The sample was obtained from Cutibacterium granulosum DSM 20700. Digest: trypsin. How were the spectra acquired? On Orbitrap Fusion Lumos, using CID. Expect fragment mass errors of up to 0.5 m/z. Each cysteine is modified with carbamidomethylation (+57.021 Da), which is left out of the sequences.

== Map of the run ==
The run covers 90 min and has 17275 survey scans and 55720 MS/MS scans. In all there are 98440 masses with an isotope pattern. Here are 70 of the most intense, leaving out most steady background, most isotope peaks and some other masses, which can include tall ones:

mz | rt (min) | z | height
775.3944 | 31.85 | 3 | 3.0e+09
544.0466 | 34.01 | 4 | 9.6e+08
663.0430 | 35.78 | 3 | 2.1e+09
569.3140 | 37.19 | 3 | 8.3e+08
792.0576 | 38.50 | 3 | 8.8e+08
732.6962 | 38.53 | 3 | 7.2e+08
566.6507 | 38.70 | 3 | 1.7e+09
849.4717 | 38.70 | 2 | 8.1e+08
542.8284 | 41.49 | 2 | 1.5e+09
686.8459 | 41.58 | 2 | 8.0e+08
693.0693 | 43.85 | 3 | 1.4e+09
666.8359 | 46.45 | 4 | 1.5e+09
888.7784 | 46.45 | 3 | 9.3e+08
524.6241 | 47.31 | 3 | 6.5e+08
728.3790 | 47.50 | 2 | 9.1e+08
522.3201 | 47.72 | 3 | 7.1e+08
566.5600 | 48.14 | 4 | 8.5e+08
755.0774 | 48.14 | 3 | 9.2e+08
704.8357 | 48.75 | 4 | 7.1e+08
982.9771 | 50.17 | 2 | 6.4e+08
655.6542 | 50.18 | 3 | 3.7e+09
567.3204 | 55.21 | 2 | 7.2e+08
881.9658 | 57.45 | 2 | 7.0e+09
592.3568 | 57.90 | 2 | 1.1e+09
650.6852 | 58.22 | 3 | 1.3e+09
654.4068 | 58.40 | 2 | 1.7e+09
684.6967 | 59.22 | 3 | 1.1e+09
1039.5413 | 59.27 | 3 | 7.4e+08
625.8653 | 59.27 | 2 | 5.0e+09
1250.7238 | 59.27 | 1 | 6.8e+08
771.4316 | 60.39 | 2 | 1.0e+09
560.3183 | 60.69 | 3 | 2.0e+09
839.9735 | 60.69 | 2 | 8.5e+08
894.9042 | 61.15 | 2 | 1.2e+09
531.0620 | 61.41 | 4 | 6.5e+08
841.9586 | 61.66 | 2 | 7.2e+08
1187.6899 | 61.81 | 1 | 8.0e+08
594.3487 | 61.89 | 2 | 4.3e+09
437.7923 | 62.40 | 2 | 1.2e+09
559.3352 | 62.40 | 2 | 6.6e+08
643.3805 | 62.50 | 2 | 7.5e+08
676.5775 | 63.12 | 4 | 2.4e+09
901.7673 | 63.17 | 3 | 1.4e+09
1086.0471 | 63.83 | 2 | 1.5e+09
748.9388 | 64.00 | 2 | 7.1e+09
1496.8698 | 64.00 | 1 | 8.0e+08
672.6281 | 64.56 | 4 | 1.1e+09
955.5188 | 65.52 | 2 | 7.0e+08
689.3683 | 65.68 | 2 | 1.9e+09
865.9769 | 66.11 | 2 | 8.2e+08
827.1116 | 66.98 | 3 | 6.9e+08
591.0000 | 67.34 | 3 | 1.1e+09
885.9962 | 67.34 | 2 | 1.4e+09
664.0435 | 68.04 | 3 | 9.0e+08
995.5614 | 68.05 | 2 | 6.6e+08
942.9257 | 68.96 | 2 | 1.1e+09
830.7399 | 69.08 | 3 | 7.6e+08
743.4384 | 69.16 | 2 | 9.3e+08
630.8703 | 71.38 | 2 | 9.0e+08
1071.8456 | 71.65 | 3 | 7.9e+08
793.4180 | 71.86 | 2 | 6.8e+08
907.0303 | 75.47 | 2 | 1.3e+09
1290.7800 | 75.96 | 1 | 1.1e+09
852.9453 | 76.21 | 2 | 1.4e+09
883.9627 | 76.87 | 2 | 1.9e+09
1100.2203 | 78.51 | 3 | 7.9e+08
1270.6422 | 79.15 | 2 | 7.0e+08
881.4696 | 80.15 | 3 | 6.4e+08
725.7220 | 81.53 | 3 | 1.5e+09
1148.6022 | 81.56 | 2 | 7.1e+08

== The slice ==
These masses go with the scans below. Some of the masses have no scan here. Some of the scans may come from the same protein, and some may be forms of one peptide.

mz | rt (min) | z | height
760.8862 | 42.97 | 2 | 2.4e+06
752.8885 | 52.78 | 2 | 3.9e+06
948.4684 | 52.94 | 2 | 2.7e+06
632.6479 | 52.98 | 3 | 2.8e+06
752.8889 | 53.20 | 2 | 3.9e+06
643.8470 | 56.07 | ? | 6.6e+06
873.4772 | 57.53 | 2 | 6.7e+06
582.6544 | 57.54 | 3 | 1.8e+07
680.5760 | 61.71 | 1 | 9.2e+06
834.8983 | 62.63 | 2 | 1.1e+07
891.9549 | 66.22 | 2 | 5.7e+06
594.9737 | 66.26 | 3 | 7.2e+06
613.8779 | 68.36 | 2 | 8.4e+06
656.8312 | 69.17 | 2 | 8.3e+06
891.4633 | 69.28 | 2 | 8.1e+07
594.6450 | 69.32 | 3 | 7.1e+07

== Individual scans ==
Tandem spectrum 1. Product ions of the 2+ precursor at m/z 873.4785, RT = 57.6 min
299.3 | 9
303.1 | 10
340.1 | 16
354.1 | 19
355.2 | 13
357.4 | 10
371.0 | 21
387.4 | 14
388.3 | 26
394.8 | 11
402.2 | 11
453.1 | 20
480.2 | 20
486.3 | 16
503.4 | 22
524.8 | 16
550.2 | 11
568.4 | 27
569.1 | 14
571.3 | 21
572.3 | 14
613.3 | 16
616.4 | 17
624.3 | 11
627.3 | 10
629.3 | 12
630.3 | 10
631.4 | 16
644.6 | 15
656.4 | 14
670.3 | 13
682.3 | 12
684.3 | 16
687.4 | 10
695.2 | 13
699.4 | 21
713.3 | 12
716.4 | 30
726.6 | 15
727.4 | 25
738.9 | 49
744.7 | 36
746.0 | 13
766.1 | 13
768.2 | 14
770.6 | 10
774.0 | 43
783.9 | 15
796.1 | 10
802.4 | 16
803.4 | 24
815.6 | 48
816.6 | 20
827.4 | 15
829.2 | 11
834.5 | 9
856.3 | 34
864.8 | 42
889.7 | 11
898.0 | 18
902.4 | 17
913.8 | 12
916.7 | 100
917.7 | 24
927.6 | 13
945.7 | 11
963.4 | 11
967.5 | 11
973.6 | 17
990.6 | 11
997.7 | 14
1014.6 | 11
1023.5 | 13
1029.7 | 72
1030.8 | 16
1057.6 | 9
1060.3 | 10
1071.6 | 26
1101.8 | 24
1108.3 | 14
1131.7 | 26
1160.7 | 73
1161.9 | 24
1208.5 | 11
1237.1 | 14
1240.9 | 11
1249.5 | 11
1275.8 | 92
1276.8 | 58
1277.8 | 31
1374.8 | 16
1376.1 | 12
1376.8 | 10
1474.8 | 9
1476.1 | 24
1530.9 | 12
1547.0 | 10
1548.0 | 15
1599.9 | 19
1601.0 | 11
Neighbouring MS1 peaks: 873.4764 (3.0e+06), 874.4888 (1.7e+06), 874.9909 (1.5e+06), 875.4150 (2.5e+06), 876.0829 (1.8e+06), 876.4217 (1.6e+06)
Top hit: AQATVDMLTAQIDKLK
Match probability: 0.99
Alternatives: none
Protein: DNA repair protein (L860_04215, A0A9X5R1H4)
Matched peaks: 354.1 is b4-H2O+, 388.3 is y3+, 503.4 is y4+, 568.4 is b6-H2O+, 616.4 is y5+, 699.4 is b7-H2O+, 738.9 is y13++, 744.7 is y6+, 774.0 is y14++, 815.6 is y7+, 816.6 is y7+ isotope, 864.8 is precursor-H2O++, 916.7 is y8+, 917.7 is y8+ isotope, 1029.7 is y9+, 1030.8 is y9+ isotope, 1160.7 is y10+, 1275.8 is y11+, 1276.8 is y11+ isotope, 1374.8 is y12+, 1547.0 is y14+, 1599.9 is b15+, 1601.0 is b15+ isotope

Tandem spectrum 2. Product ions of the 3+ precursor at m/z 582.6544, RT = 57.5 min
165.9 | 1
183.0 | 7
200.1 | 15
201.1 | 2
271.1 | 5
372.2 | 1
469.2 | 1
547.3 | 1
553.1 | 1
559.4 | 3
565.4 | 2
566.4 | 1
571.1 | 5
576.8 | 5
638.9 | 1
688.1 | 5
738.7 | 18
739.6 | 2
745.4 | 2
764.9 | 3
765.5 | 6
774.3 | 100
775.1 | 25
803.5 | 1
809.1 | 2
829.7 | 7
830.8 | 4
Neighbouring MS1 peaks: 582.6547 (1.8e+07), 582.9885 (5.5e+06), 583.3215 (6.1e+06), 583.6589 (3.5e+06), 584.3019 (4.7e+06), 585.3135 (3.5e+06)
Top hit: AQATVDMLTAQIDKLK
Match probability: 0.90
Alternatives: none
Protein: DNA repair protein (L860_04215, A0A9X5R1H4)
Matched peaks: 183.0 is b2-NH3+, 200.1 is b2+, 271.1 is b3+, 576.8 is precursor-H2O+++, 688.1 is y12++, 738.7 is y13++, 764.9 is y14-H2O++, 774.3 is y14++

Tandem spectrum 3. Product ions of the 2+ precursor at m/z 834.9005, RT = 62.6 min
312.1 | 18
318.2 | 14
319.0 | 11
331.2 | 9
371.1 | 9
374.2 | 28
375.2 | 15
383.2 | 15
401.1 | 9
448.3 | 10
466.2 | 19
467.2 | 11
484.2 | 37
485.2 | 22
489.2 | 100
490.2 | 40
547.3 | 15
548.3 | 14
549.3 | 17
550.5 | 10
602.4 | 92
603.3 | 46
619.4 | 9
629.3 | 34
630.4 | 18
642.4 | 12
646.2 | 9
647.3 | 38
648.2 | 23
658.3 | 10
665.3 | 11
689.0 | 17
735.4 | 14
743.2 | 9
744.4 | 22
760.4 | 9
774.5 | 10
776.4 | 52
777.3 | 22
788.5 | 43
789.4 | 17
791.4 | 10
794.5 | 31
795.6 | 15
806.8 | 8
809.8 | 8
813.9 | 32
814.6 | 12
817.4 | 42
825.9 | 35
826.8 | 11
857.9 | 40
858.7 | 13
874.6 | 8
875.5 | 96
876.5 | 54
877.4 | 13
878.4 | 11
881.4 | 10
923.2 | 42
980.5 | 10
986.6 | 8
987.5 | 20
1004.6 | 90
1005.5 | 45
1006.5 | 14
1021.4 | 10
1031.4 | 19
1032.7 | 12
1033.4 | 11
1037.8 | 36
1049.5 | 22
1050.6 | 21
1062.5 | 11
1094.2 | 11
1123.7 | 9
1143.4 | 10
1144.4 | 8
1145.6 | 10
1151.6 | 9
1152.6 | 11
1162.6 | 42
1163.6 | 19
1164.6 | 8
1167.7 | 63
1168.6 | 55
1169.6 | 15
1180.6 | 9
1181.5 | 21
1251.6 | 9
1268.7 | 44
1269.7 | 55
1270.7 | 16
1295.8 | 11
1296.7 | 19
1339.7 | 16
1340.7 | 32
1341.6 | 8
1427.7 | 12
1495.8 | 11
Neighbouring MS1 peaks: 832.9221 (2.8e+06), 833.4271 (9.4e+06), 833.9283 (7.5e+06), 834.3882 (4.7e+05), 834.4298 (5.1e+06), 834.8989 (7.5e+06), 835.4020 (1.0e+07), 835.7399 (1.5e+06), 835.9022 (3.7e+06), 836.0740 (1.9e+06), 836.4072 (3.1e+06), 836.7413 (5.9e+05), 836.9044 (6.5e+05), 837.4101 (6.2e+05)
Top hit: ESIATYESWLDQAR
Match probability: 0.99
Alternatives: none
Protein: DNA repair protein (L860_04215, A0A9X5R1H4)
Matched peaks: 374.2 is y3+, 383.2 is b4-H2O+, 401.1 is b4+, 484.2 is b5-H2O+, 489.2 is y4+, 490.2 is y4+ isotope, 602.4 is y5+, 603.3 is y5+ isotope, 647.3 is b6-H2O+, 665.3 is b6+, 776.4 is b7-H2O+, 777.3 is b7-H2O+ isotope, 788.5 is y6+, 789.4 is y6+ isotope, 794.5 is b7+, 795.6 is b7+ isotope, 825.9 is precursor-H2O++, 875.5 is y7+, 876.5 is y7+ isotope, 881.4 is b8+, 987.5 is y8-NH3+, 1004.6 is y8+, 1005.5 is y8+ isotope, 1049.5 is b9-H2O+, 1162.6 is b10-H2O+, 1163.6 is b10-H2O+ isotope, 1167.7 is y9+, 1168.6 is y9+ isotope, 1180.6 is b10+, 1251.6 is y10-NH3+, 1268.7 is y10+, 1295.8 is b11+, 1339.7 is y11+

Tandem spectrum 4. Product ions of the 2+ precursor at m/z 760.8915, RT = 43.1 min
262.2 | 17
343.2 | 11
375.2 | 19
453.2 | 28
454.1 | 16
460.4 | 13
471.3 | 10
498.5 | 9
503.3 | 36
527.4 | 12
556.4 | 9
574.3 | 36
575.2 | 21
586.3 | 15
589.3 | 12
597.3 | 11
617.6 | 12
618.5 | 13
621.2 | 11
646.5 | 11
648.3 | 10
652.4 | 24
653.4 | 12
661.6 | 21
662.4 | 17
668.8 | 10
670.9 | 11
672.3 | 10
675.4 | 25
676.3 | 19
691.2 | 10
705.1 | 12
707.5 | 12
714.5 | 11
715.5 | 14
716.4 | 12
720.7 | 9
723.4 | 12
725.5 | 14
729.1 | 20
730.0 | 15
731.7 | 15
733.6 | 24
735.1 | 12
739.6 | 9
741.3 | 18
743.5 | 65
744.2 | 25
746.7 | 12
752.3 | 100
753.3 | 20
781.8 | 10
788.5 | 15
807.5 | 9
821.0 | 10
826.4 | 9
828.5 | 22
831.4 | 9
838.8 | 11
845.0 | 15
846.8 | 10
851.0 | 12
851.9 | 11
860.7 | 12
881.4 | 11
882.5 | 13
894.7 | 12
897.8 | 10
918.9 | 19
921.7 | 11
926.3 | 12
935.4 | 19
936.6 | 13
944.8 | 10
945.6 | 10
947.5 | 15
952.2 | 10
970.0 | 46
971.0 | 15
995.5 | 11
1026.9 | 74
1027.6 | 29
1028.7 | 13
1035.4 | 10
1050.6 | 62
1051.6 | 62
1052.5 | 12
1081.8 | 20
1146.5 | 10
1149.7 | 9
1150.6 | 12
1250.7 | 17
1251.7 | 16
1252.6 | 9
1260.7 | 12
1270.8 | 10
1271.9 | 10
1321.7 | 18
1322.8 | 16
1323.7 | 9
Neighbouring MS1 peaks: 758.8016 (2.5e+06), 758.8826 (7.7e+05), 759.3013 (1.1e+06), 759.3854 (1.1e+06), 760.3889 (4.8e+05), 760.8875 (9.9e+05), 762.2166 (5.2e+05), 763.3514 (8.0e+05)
Against scan 1, this peptide measures about 225.17 Da lighter. Moved by the same mass, divided by the ion's charge: that scan's y10+ to 935.4 (y8+ here), y11+ to 1050.6 (y9+ here), y12+ to 1149.7 (y10+ here), y14+ to 1321.7 (y12+ here), y14++ to 661.6 (y12++ here).
Top hit: AQATVDM(ox)LTAQIDK
Match probability: 0.90
Alternatives: none
Protein: DNA repair protein (L860_04215, A0A9X5R1H4)
Matched peaks: 262.2 is y2+, 375.2 is y3+, 453.2 is b5-H2O+, 471.3 is b5+, 503.3 is y4+, 574.3 is y5+, 586.3 is b6+, 661.6 is y12++, 675.4 is y6+, 725.5 is y13++, 752.3 is precursor-H2O++, 788.5 is y7+, 828.5 is b8-H2O+, 935.4 is y8+, 947.5 is b9+, 1050.6 is y9+, 1146.5 is b11+, 1149.7 is y10+, 1250.7 is y11+, 1251.7 is y11+ isotope, 1321.7 is y12+, 1322.8 is y12+ isotope

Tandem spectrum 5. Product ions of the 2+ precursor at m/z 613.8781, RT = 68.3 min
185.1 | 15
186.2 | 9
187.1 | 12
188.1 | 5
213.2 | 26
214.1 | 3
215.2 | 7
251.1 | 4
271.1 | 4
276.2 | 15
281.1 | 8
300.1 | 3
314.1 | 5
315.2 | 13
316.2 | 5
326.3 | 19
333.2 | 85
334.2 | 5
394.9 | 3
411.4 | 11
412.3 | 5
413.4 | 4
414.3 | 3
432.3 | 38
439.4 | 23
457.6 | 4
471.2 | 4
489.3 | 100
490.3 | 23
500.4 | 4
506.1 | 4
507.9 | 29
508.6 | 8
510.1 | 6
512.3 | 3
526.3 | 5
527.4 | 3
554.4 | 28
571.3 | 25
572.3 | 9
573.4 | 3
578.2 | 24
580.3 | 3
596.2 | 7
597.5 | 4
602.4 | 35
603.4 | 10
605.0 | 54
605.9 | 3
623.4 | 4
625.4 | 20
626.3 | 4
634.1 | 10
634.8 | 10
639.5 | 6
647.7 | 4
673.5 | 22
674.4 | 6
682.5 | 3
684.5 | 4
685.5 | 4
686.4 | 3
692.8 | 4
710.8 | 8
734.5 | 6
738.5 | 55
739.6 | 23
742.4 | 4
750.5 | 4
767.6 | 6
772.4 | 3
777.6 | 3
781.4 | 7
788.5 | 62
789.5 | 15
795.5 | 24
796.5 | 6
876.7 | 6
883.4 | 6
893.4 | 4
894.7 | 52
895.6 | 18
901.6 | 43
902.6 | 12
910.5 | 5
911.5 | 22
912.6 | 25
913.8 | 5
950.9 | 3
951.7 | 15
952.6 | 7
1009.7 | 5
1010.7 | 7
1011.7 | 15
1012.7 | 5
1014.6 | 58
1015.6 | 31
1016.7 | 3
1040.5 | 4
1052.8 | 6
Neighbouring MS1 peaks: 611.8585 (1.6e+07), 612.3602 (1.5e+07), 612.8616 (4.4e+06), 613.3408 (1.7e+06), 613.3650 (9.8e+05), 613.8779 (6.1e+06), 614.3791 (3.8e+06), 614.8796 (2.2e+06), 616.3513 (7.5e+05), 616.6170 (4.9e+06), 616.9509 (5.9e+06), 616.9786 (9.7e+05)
Top hit: LVLLDALGVGTR
Match probability: 0.99
Alternatives: none
Protein: Molybdopterin biosynthesis protein MoeB (H641_04316, U1EZA6)
Matched peaks: 185.1 is a2+, 213.2 is b2+, 276.2 is y2+, 315.2 is y3-H2O+, 326.3 is b3+, 333.2 is y3+, 411.4 is a4+, 432.3 is y4+, 439.4 is b4+, 489.3 is y5+, 490.3 is y5+ isotope, 507.9 is y10++, 554.4 is b5+, 602.4 is y6+, 603.4 is y6+ isotope, 605.0 is precursor-H2O++, 625.4 is b6+, 626.3 is b6+ isotope, 673.5 is y7+, 674.4 is y7+ isotope, 738.5 is b7+, 739.6 is b7+ isotope, 777.6 is b8-H2O+, 788.5 is y8+, 789.5 is y8+ isotope, 795.5 is b8+, 796.5 is b8+ isotope, 876.7 is b9-H2O+, 894.7 is b9+, 895.6 is b9+ isotope, 901.6 is y9+, 902.6 is y9+ isotope, 951.7 is b10+, 952.6 is b10+ isotope, 1014.6 is y10+, 1015.6 is y10+ isotope, 1052.8 is b11+

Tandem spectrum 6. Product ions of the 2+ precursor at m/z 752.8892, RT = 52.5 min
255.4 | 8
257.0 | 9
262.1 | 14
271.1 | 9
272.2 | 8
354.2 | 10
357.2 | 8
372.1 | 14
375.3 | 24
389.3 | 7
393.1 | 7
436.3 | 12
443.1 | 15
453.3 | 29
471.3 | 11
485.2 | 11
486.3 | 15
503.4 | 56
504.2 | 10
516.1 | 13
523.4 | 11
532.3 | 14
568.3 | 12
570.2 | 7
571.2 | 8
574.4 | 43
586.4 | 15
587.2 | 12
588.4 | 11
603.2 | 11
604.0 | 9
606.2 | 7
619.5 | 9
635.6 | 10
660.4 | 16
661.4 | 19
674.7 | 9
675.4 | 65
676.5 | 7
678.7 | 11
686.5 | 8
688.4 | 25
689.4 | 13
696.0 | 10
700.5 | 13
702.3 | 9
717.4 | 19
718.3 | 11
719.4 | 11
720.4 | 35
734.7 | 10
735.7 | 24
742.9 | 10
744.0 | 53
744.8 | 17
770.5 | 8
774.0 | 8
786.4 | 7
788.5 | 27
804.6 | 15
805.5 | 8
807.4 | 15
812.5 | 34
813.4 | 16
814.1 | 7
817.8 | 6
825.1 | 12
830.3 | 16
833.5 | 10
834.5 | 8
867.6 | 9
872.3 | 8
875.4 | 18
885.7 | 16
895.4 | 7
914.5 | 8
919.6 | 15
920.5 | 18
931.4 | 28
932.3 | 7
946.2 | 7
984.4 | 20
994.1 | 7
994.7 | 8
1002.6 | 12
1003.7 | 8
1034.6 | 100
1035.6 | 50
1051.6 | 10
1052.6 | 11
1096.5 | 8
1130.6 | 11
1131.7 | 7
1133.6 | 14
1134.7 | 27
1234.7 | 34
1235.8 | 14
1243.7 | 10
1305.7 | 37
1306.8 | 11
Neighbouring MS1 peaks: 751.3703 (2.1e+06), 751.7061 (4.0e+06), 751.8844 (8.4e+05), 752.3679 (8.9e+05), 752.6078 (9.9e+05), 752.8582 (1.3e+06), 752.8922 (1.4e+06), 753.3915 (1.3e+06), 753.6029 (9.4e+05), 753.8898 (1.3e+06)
Against scan 4, this peptide measures about 16.00 Da lighter. The peaks in common include scan 4's b5+, b6+, y2+, y3+, y4+, y5+, y6+ and y7+. Moved by the same mass: scan 4's b9+ to 931.4, b11+ to 1130.6, y8+ to 919.6, y9+ to 1034.6, y10+ to 1133.6.
Top hit: AQATVDMLTAQIDK
Match probability: 0.99
Alternatives: none
Protein: DNA repair protein (L860_04215, A0A9X5R1H4)
Matched peaks: 262.1 is y2+, 271.1 is b3+, 354.2 is b4-H2O+, 357.2 is y3-H2O+, 372.1 is b4+, 375.3 is y3+, 453.3 is b5-H2O+, 471.3 is b5+, 486.3 is y4-NH3+, 503.4 is y4+, 504.2 is y4+ isotope, 568.3 is b6-H2O+, 574.4 is y5+, 586.4 is b6+, 675.4 is y6+, 676.5 is y6+ isotope, 717.4 is b7+, 718.3 is b7+ isotope, 744.0 is precursor-H2O++, 770.5 is y7-H2O+, 788.5 is y7+, 812.5 is b8-H2O+, 914.5 is b9-NH3+, 919.6 is y8+, 931.4 is b9+, 932.3 is b9+ isotope, 1002.6 is b10+, 1003.7 is b10+ isotope, 1034.6 is y9+, 1035.6 is y9+ isotope, 1130.6 is b11+, 1131.7 is b11+ isotope, 1133.6 is y10+, 1234.7 is y11+, 1235.8 is y11+ isotope, 1243.7 is b12+, 1305.7 is y12+, 1306.8 is y12+ isotope

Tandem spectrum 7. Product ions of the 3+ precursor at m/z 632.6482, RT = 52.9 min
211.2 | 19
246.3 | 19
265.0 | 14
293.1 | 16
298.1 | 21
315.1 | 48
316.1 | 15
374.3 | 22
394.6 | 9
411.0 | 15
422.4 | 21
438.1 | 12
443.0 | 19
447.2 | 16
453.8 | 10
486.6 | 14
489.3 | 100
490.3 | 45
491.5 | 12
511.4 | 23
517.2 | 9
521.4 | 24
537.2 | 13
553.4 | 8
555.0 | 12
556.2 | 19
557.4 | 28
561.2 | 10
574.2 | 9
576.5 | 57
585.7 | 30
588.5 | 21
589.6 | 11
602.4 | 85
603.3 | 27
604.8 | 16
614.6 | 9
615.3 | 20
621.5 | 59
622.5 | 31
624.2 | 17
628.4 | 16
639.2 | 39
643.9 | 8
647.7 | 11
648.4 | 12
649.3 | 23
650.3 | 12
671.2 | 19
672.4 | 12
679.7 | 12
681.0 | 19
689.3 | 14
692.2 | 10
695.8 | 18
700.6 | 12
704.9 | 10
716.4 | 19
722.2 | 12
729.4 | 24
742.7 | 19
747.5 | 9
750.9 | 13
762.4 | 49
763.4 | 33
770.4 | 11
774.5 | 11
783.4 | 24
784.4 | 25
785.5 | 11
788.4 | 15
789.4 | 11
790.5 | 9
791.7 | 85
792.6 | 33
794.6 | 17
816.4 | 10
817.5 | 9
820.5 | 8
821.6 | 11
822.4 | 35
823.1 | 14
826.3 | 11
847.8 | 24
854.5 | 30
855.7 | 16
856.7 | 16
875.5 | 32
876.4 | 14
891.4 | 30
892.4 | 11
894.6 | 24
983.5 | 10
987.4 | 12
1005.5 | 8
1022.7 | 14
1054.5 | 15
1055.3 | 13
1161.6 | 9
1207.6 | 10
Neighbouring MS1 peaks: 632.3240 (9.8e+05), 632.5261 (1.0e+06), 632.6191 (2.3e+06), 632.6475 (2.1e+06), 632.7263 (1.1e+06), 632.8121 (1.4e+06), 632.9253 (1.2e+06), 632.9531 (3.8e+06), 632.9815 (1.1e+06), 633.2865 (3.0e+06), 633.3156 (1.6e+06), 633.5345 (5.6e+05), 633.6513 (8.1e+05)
Against scan 3, this peptide measures about 227.14 Da heavier. Recurring here: that scan's y3+, y4+, y5+, y6+ and y7+. Moved by the same mass: that scan's b4+ to 628.4 (b6+ here).
Top hit: ARESIATYESWLDQAR
Match probability: 0.99
Alternatives: none
Protein: DNA repair protein (L860_04215, A0A9X5R1H4)
Matched peaks: 211.2 is b2-NH3+, 246.3 is y2+, 315.1 is b6++, 374.3 is y3+, 489.3 is y4+, 490.3 is y4+ isotope, 511.4 is b9++, 555.0 is b10++, 557.4 is b5+, 602.4 is y5+, 603.3 is y5+ isotope, 628.4 is b6+, 729.4 is b7+, 770.4 is y13++ or y6-H2O+, 788.4 is y6+, 875.5 is y7+, 876.4 is y7+ isotope

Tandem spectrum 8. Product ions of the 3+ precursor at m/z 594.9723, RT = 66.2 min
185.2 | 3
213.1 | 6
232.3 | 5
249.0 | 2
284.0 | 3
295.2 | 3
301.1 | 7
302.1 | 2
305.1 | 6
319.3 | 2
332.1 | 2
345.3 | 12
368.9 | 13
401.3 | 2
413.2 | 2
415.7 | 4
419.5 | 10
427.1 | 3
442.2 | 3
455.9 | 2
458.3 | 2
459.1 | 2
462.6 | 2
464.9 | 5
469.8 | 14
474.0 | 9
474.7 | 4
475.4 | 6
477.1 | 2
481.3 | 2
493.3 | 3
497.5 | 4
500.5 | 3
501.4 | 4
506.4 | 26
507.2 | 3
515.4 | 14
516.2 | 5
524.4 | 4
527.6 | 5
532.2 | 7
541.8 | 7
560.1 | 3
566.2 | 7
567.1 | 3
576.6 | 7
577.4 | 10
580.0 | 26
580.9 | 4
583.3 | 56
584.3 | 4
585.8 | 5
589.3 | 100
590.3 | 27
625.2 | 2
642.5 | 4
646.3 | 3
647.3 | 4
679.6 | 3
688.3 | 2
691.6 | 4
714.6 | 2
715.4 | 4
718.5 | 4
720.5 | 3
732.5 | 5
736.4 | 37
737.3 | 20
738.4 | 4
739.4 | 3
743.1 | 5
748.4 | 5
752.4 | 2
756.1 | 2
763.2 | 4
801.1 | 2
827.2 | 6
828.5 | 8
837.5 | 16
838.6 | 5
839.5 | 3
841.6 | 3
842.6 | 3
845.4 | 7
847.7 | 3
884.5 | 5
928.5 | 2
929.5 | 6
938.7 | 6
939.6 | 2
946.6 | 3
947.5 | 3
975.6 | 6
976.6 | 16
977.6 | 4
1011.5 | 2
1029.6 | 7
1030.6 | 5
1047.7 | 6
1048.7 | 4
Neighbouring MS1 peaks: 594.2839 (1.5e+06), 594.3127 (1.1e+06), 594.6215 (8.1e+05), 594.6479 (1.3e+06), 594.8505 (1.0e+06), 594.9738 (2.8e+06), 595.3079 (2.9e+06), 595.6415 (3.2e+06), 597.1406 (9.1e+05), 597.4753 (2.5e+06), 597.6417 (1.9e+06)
Top hit: EALRDFLTTFN(deam)EIGR
Match probability: 0.75
Alternatives: none
Protein: DNA repair protein (L860_04215, A0A9X5R1H4), if the peptide is right
Matched peaks: 232.3 is y2+, 345.3 is y3+, 368.9 is y6++, 419.5 is y7++, 469.8 is y8++, 474.0 is b8++, 515.4 is b9-H2O++, 732.5 is b6+, 736.4 is y6+, 737.3 is y6+ isotope, 828.5 is b7-NH3+, 837.5 is y7+, 838.6 is y7+ isotope, 845.4 is b7+, 946.6 is b8+, 1047.7 is b9+, 1048.7 is b9+ isotope

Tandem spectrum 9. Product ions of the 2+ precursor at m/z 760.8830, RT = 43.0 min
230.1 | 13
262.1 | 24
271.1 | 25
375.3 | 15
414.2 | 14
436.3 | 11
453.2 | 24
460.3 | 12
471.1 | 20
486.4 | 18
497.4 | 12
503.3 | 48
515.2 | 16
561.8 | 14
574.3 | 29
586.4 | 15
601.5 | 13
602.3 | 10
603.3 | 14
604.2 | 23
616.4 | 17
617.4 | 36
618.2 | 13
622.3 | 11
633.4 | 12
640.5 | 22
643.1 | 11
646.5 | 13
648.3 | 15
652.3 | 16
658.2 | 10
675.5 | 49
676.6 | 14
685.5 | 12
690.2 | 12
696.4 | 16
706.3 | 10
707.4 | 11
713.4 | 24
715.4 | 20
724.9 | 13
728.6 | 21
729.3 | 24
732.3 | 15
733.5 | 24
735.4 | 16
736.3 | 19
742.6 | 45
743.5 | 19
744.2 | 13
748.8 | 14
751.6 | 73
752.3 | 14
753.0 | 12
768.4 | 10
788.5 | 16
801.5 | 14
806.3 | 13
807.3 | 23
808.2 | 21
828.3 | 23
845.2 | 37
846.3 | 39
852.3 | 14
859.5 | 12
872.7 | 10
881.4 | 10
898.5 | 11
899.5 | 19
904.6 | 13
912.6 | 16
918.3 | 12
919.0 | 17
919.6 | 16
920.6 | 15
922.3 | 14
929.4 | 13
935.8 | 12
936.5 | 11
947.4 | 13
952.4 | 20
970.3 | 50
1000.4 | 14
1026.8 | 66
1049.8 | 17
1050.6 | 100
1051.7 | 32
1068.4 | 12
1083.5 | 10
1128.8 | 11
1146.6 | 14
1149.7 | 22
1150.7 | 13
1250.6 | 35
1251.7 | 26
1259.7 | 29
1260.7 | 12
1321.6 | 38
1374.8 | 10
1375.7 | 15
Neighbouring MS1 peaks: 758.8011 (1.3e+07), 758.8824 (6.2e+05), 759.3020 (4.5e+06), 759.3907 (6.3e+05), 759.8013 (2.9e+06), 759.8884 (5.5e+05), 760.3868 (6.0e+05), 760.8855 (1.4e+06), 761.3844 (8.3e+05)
The same precursor as scan 4 and at about the same time. Shared peaks include scan 4's y3+, y4+, y5+, y6+, y7+, y9+, y11+ and y12+.
Top hit: AQATVDM(ox)LTAQIDK
Match probability: 0.99
Alternatives: none
Protein: DNA repair protein (L860_04215, A0A9X5R1H4)
Matched peaks: 262.1 is y2+, 271.1 is b3+, 375.3 is y3+, 453.2 is b5-H2O+, 471.1 is b5+, 503.3 is y4+, 574.3 is y5+, 586.4 is b6+, 675.5 is y6+, 676.6 is y6+ isotope, 751.6 is precursor-H2O++, 788.5 is y7+, 846.3 is b8+, 929.4 is b9-H2O+, 947.4 is b9+, 1000.4 is b10-H2O+, 1050.6 is y9+, 1051.7 is y9+ isotope, 1146.6 is b11+, 1250.6 is y11+, 1251.7 is y11+ isotope, 1321.6 is y12+

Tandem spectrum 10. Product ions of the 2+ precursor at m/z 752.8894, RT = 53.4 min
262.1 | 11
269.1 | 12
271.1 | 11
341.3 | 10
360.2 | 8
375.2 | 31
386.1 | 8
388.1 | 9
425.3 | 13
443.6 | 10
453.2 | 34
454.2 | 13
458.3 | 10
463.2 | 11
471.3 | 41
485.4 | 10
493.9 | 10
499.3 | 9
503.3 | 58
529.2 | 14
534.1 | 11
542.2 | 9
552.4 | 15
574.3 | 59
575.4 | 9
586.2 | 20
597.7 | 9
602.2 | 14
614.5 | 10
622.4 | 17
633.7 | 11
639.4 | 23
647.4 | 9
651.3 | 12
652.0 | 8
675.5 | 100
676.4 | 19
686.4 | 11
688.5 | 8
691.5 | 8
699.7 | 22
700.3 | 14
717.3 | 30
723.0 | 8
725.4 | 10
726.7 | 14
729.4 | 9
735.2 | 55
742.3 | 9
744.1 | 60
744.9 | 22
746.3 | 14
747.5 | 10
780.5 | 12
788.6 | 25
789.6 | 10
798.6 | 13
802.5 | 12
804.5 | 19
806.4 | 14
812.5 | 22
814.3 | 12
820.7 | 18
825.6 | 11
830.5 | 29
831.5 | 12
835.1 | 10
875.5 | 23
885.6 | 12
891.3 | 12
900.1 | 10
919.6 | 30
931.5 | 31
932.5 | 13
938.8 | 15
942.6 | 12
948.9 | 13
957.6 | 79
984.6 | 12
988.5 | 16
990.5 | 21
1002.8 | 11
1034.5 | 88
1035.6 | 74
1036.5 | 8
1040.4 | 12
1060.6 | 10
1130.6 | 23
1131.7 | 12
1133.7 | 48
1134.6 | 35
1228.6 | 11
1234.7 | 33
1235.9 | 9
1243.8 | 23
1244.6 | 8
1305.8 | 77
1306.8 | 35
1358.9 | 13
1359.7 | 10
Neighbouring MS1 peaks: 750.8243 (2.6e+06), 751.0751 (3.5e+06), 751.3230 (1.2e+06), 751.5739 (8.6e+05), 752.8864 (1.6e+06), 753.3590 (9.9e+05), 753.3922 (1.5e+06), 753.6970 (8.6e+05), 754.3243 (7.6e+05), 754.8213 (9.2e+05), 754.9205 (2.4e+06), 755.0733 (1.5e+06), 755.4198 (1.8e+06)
Same precursor as scan 6. Shared peaks include scan 6's y5+, y6+, y7+, y8+, y9+, y10+, y11+ and y12+.
Top hit: AQATVDMLTAQIDK
Match probability: 0.99
Alternatives: none
Protein: DNA repair protein (L860_04215, A0A9X5R1H4)
Matched peaks: 262.1 is y2+, 271.1 is b3+, 375.2 is y3+, 453.2 is b5-H2O+, 454.2 is b5-H2O+ isotope, 471.3 is b5+, 503.3 is y4+, 574.3 is y5+, 575.4 is y5+ isotope, 586.2 is b6+, 675.5 is y6+, 676.4 is y6+ isotope, 717.3 is b7+ or y13++, 744.1 is precursor-H2O++, 788.6 is y7+, 789.6 is y7+ isotope, 812.5 is b8-H2O+, 830.5 is b8+, 831.5 is b8+ isotope, 919.6 is y8+, 931.5 is b9+, 932.5 is b9+ isotope, 984.6 is b10-H2O+, 1034.5 is y9+, 1130.6 is b11+, 1131.7 is b11+ isotope, 1133.7 is y10+, 1134.6 is y10+ isotope, 1234.7 is y11+, 1305.8 is y12+, 1306.8 is y12+ isotope

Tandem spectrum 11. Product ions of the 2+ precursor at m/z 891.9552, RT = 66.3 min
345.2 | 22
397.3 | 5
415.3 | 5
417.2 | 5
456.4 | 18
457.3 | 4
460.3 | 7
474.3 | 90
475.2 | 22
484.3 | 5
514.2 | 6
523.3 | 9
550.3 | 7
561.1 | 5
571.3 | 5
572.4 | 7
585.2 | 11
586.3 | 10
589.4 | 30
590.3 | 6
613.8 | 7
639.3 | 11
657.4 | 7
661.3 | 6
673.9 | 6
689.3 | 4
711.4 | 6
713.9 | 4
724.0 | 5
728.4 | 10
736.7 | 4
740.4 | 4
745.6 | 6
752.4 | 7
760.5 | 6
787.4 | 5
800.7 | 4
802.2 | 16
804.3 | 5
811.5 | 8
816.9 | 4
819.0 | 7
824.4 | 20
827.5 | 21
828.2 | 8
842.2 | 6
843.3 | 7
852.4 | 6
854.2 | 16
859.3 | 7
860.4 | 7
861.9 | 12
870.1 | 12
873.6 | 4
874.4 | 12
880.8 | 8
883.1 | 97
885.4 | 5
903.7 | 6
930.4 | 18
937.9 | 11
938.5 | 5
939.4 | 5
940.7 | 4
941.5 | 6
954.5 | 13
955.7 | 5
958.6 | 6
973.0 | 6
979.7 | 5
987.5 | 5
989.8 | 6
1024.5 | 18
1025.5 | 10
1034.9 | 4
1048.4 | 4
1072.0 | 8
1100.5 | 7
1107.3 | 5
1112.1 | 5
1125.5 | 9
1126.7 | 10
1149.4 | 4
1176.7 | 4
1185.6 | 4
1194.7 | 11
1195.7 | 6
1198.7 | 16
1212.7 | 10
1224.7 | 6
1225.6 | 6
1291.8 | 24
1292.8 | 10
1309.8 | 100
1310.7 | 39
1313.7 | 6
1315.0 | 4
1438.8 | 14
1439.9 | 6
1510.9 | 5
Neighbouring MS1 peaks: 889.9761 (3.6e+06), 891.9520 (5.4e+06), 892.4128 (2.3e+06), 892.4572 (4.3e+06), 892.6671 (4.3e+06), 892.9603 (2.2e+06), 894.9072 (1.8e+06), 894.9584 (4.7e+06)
Top hit: EALRDFLTTFN(deam)EIGR
Match probability: 0.99
Alternatives: none
Protein: DNA repair protein (L860_04215, A0A9X5R1H4)
Matched peaks: 345.2 is y3+, 456.4 is y4-H2O+, 474.3 is y4+, 475.2 is y4+ isotope, 571.3 is y5-H2O+, 572.4 is y5-NH3+, 585.2 is b5+, 589.4 is y5+, 590.3 is y5+ isotope, 827.5 is b7-H2O+ or y14++, 883.1 is precursor-H2O++, 938.5 is y8+, 1176.7 is b10-H2O+, 1194.7 is b10+, 1195.7 is b10+ isotope, 1198.7 is y10+, 1291.8 is b11-H2O+, 1309.8 is b11+, 1310.7 is b11+ isotope, 1313.7 is y11+, 1438.8 is b12+, 1439.9 is b12+ isotope

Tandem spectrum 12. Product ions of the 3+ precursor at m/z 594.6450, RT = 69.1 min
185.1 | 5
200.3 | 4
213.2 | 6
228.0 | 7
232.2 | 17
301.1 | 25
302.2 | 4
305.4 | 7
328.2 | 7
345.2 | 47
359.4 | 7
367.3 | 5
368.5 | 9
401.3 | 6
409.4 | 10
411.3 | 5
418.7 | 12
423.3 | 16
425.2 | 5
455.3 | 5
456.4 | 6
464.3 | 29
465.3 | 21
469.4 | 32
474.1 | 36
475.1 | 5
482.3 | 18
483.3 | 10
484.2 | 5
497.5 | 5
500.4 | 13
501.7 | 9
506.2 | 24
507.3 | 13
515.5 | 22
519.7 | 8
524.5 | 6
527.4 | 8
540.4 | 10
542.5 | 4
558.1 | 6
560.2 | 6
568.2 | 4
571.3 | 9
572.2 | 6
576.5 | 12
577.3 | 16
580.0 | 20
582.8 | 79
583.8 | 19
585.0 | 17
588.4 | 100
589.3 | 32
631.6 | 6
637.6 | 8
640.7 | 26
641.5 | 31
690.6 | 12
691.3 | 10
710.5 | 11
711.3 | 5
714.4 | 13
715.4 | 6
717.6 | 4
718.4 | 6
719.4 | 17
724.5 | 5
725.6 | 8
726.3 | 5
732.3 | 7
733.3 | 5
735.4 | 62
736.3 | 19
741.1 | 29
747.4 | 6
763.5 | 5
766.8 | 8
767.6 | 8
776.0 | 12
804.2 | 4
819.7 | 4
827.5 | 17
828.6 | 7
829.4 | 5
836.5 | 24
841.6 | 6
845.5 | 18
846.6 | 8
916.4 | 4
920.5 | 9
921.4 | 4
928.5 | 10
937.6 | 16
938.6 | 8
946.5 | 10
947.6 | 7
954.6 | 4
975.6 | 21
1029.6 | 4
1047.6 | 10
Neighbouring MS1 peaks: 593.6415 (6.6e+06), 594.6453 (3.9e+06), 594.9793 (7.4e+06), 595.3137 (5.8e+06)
Top hit: EALRDFLTTFNEIGR
Match probability: 0.99
Alternatives: none
Protein: DNA repair protein (L860_04215, A0A9X5R1H4)
Matched peaks: 232.2 is y2+, 328.2 is y3-NH3+, 345.2 is y3+, 418.7 is y7++, 423.3 is b7++, 469.4 is y8++, 474.1 is b8++ or y4+, 515.5 is b9-H2O++, 524.5 is b9++, 571.3 is y5-NH3+, 588.4 is y5+, 589.3 is y5+ isotope, 710.5 is b12-H2O++, 714.4 is b6-H2O+, 718.4 is y6-NH3+, 719.4 is b12++, 732.3 is b6+, 735.4 is y6+, 736.3 is y6+ isotope, 776.0 is b13++, 836.5 is y7+, 845.5 is b7+, 846.6 is b7+ isotope, 920.5 is y8-NH3+, 921.4 is y8-NH3+ isotope, 928.5 is b8-H2O+, 937.6 is y8+, 938.6 is y8+ isotope, 946.5 is b8+, 947.6 is b8+ isotope, 1029.6 is b9-H2O+, 1047.6 is b9+

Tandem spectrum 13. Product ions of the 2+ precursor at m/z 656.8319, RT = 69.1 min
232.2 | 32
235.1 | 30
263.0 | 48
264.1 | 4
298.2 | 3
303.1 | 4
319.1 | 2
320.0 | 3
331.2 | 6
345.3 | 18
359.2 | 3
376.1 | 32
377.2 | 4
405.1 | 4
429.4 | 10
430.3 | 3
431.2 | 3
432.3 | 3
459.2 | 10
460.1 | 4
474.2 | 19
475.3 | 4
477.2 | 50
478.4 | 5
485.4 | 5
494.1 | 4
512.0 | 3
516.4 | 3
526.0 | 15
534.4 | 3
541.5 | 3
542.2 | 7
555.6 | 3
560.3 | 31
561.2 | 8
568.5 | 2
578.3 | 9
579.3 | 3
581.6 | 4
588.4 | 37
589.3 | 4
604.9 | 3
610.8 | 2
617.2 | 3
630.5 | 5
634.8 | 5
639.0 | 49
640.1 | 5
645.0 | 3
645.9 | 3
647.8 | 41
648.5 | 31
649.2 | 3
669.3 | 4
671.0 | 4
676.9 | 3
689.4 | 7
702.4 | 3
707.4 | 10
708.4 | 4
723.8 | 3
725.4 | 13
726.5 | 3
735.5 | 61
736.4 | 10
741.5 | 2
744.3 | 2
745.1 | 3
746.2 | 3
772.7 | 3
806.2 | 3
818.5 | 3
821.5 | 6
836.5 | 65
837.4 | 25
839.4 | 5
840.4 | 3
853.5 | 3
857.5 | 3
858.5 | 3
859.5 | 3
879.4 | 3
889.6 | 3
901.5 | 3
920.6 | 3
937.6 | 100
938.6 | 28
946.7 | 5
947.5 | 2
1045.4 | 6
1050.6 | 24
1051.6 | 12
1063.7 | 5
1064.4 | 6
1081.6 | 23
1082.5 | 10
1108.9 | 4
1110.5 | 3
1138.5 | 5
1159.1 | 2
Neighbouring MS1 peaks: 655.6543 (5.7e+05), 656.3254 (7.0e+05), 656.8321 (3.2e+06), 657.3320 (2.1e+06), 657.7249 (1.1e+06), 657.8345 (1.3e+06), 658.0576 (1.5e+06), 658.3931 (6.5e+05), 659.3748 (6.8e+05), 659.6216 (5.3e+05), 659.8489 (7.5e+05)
Against scan 12, the neutral mass is about 469.26 Da lighter. Shared peaks include scan 12's y2+, y3+, y5+, y6+, y7+ and y8+. Shifted by that mass: that scan's b6+ to 263.0 (b2+ here), b7+ to 376.1 (b3+ here), b8+ to 477.2 (b4+ here), b9+ to 578.3 (b5+ here).
Top hit: DFLTTFNEIGR
Match probability: 0.99
Alternatives: none
Protein: DNA repair protein (L860_04215, A0A9X5R1H4)
Matched peaks: 232.2 is y2+, 235.1 is a2+, 263.0 is b2+, 345.3 is y3+, 376.1 is b3+, 377.2 is b3+ isotope, 459.2 is b4-H2O+, 460.1 is b4-H2O+ isotope, 474.2 is y4+, 475.3 is y4+ isotope, 477.2 is b4+, 478.4 is b4+ isotope, 526.0 is y9++, 560.3 is b5-H2O+, 561.2 is b5-H2O+ isotope, 578.3 is b5+, 579.3 is b5+ isotope, 588.4 is y5+, 589.3 is y5+ isotope, 647.8 is precursor-H2O++, 707.4 is b6-H2O+, 708.4 is b6-H2O+ isotope, 725.4 is b6+, 726.5 is b6+ isotope, 735.5 is y6+, 736.4 is y6+ isotope, 818.5 is y7-H2O+, 821.5 is b7-H2O+, 836.5 is y7+, 837.4 is y7+ isotope, 839.4 is b7+, 840.4 is b7+ isotope, 937.6 is y8+, 938.6 is y8+ isotope, 1050.6 is y9+, 1051.6 is y9+ isotope, 1081.6 is b9+, 1082.5 is b9+ isotope, 1138.5 is b10+

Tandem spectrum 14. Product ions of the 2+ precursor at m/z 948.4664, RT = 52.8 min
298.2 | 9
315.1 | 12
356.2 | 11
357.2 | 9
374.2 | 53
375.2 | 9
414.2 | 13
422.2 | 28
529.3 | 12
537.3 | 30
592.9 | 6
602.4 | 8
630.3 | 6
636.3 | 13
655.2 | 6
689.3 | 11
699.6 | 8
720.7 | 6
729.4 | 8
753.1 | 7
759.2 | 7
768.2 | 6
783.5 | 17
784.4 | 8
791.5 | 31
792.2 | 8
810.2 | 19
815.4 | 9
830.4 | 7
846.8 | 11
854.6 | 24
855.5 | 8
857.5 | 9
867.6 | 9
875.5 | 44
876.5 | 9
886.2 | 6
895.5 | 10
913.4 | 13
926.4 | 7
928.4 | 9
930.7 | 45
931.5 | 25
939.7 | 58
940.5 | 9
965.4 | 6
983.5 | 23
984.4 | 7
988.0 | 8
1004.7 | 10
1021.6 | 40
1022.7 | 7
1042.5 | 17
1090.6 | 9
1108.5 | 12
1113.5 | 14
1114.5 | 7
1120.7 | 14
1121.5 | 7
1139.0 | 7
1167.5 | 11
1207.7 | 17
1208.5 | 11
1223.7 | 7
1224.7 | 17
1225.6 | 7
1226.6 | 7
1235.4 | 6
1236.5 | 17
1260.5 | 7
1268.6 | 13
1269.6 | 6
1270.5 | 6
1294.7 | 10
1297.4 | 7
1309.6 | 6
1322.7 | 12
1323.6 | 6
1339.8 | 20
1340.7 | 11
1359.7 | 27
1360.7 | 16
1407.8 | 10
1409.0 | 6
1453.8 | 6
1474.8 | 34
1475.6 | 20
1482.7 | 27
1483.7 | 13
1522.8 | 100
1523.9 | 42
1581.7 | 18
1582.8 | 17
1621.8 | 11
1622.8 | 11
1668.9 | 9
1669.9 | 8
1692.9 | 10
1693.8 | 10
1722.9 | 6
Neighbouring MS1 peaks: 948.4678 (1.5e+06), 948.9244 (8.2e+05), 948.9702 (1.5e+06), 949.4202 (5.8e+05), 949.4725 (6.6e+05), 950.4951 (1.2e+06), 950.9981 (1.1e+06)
The same neutral mass as scan 7, in a different charge state and at about the same time. Shared peaks include that scan's b7+, y3+, y5+ and y7+.
Top hit: ARESIATYESWLDQAR
Match probability: 0.99
Alternatives: none
Protein: DNA repair protein (L860_04215, A0A9X5R1H4)
Matched peaks: 374.2 is y3+, 375.2 is y3+ isotope, 529.3 is a5+, 602.4 is y5+, 729.4 is b7+, 857.5 is y7-H2O+, 875.5 is y7+, 876.5 is y7+ isotope, 939.7 is precursor-H2O++, 1021.6 is b9+, 1022.7 is b9+ isotope, 1090.6 is b10-H2O+, 1108.5 is b10+, 1167.5 is y9+, 1268.6 is y10+, 1269.6 is y10+ isotope, 1294.7 is b11+, 1322.7 is y11-NH3+, 1323.6 is y11-NH3+ isotope, 1339.8 is y11+, 1340.7 is y11+ isotope, 1407.8 is b12+, 1522.8 is b13+, 1523.9 is b13+ isotope, 1668.9 is y14+, 1669.9 is y14+ isotope

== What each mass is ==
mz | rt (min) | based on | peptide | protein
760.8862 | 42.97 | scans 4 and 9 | AQATVDM(ox)LTAQIDK | DNA repair protein (A0A9X5R1H4)
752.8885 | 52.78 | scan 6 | AQATVDMLTAQIDK | DNA repair protein (A0A9X5R1H4)
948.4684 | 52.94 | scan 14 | ARESIATYESWLDQAR | DNA repair protein (A0A9X5R1H4)
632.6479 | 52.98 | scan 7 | ARESIATYESWLDQAR | DNA repair protein (A0A9X5R1H4)
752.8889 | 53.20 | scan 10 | AQATVDMLTAQIDK | DNA repair protein (A0A9X5R1H4)
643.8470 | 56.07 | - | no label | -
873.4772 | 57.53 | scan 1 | AQATVDMLTAQIDKLK | DNA repair protein (A0A9X5R1H4)
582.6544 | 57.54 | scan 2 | AQATVDMLTAQIDKLK | DNA repair protein (A0A9X5R1H4)
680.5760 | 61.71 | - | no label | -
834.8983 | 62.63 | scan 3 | ESIATYESWLDQAR | DNA repair protein (A0A9X5R1H4)
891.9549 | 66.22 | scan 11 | EALRDFLTTFN(deam)EIGR | DNA repair protein (A0A9X5R1H4)
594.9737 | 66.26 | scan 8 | EALRDFLTTFN(deam)EIGR (uncertain) | DNA repair protein (A0A9X5R1H4), if the peptide is right
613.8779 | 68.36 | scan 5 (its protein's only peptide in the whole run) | LVLLDALGVGTR | Molybdopterin biosynthesis protein MoeB (U1EZA6) (rests on one peptide)
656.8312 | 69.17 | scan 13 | DFLTTFNEIGR | DNA repair protein (A0A9X5R1H4)
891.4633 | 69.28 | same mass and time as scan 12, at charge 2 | EALRDFLTTFNEIGR | DNA repair protein (A0A9X5R1H4)
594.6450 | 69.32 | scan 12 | EALRDFLTTFNEIGR | DNA repair protein (A0A9X5R1H4)

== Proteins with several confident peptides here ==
- Scans 1, 2, 3, 4, 6, 7, 9, 10, 11, 12, 13 and 14: 6 peptides of DNA repair protein (L860_04215, A0A9X5R1H4). These scans cover residues 305-319, 358-373 and 391-406 of its 414 residues. Scan 8 may belong here too.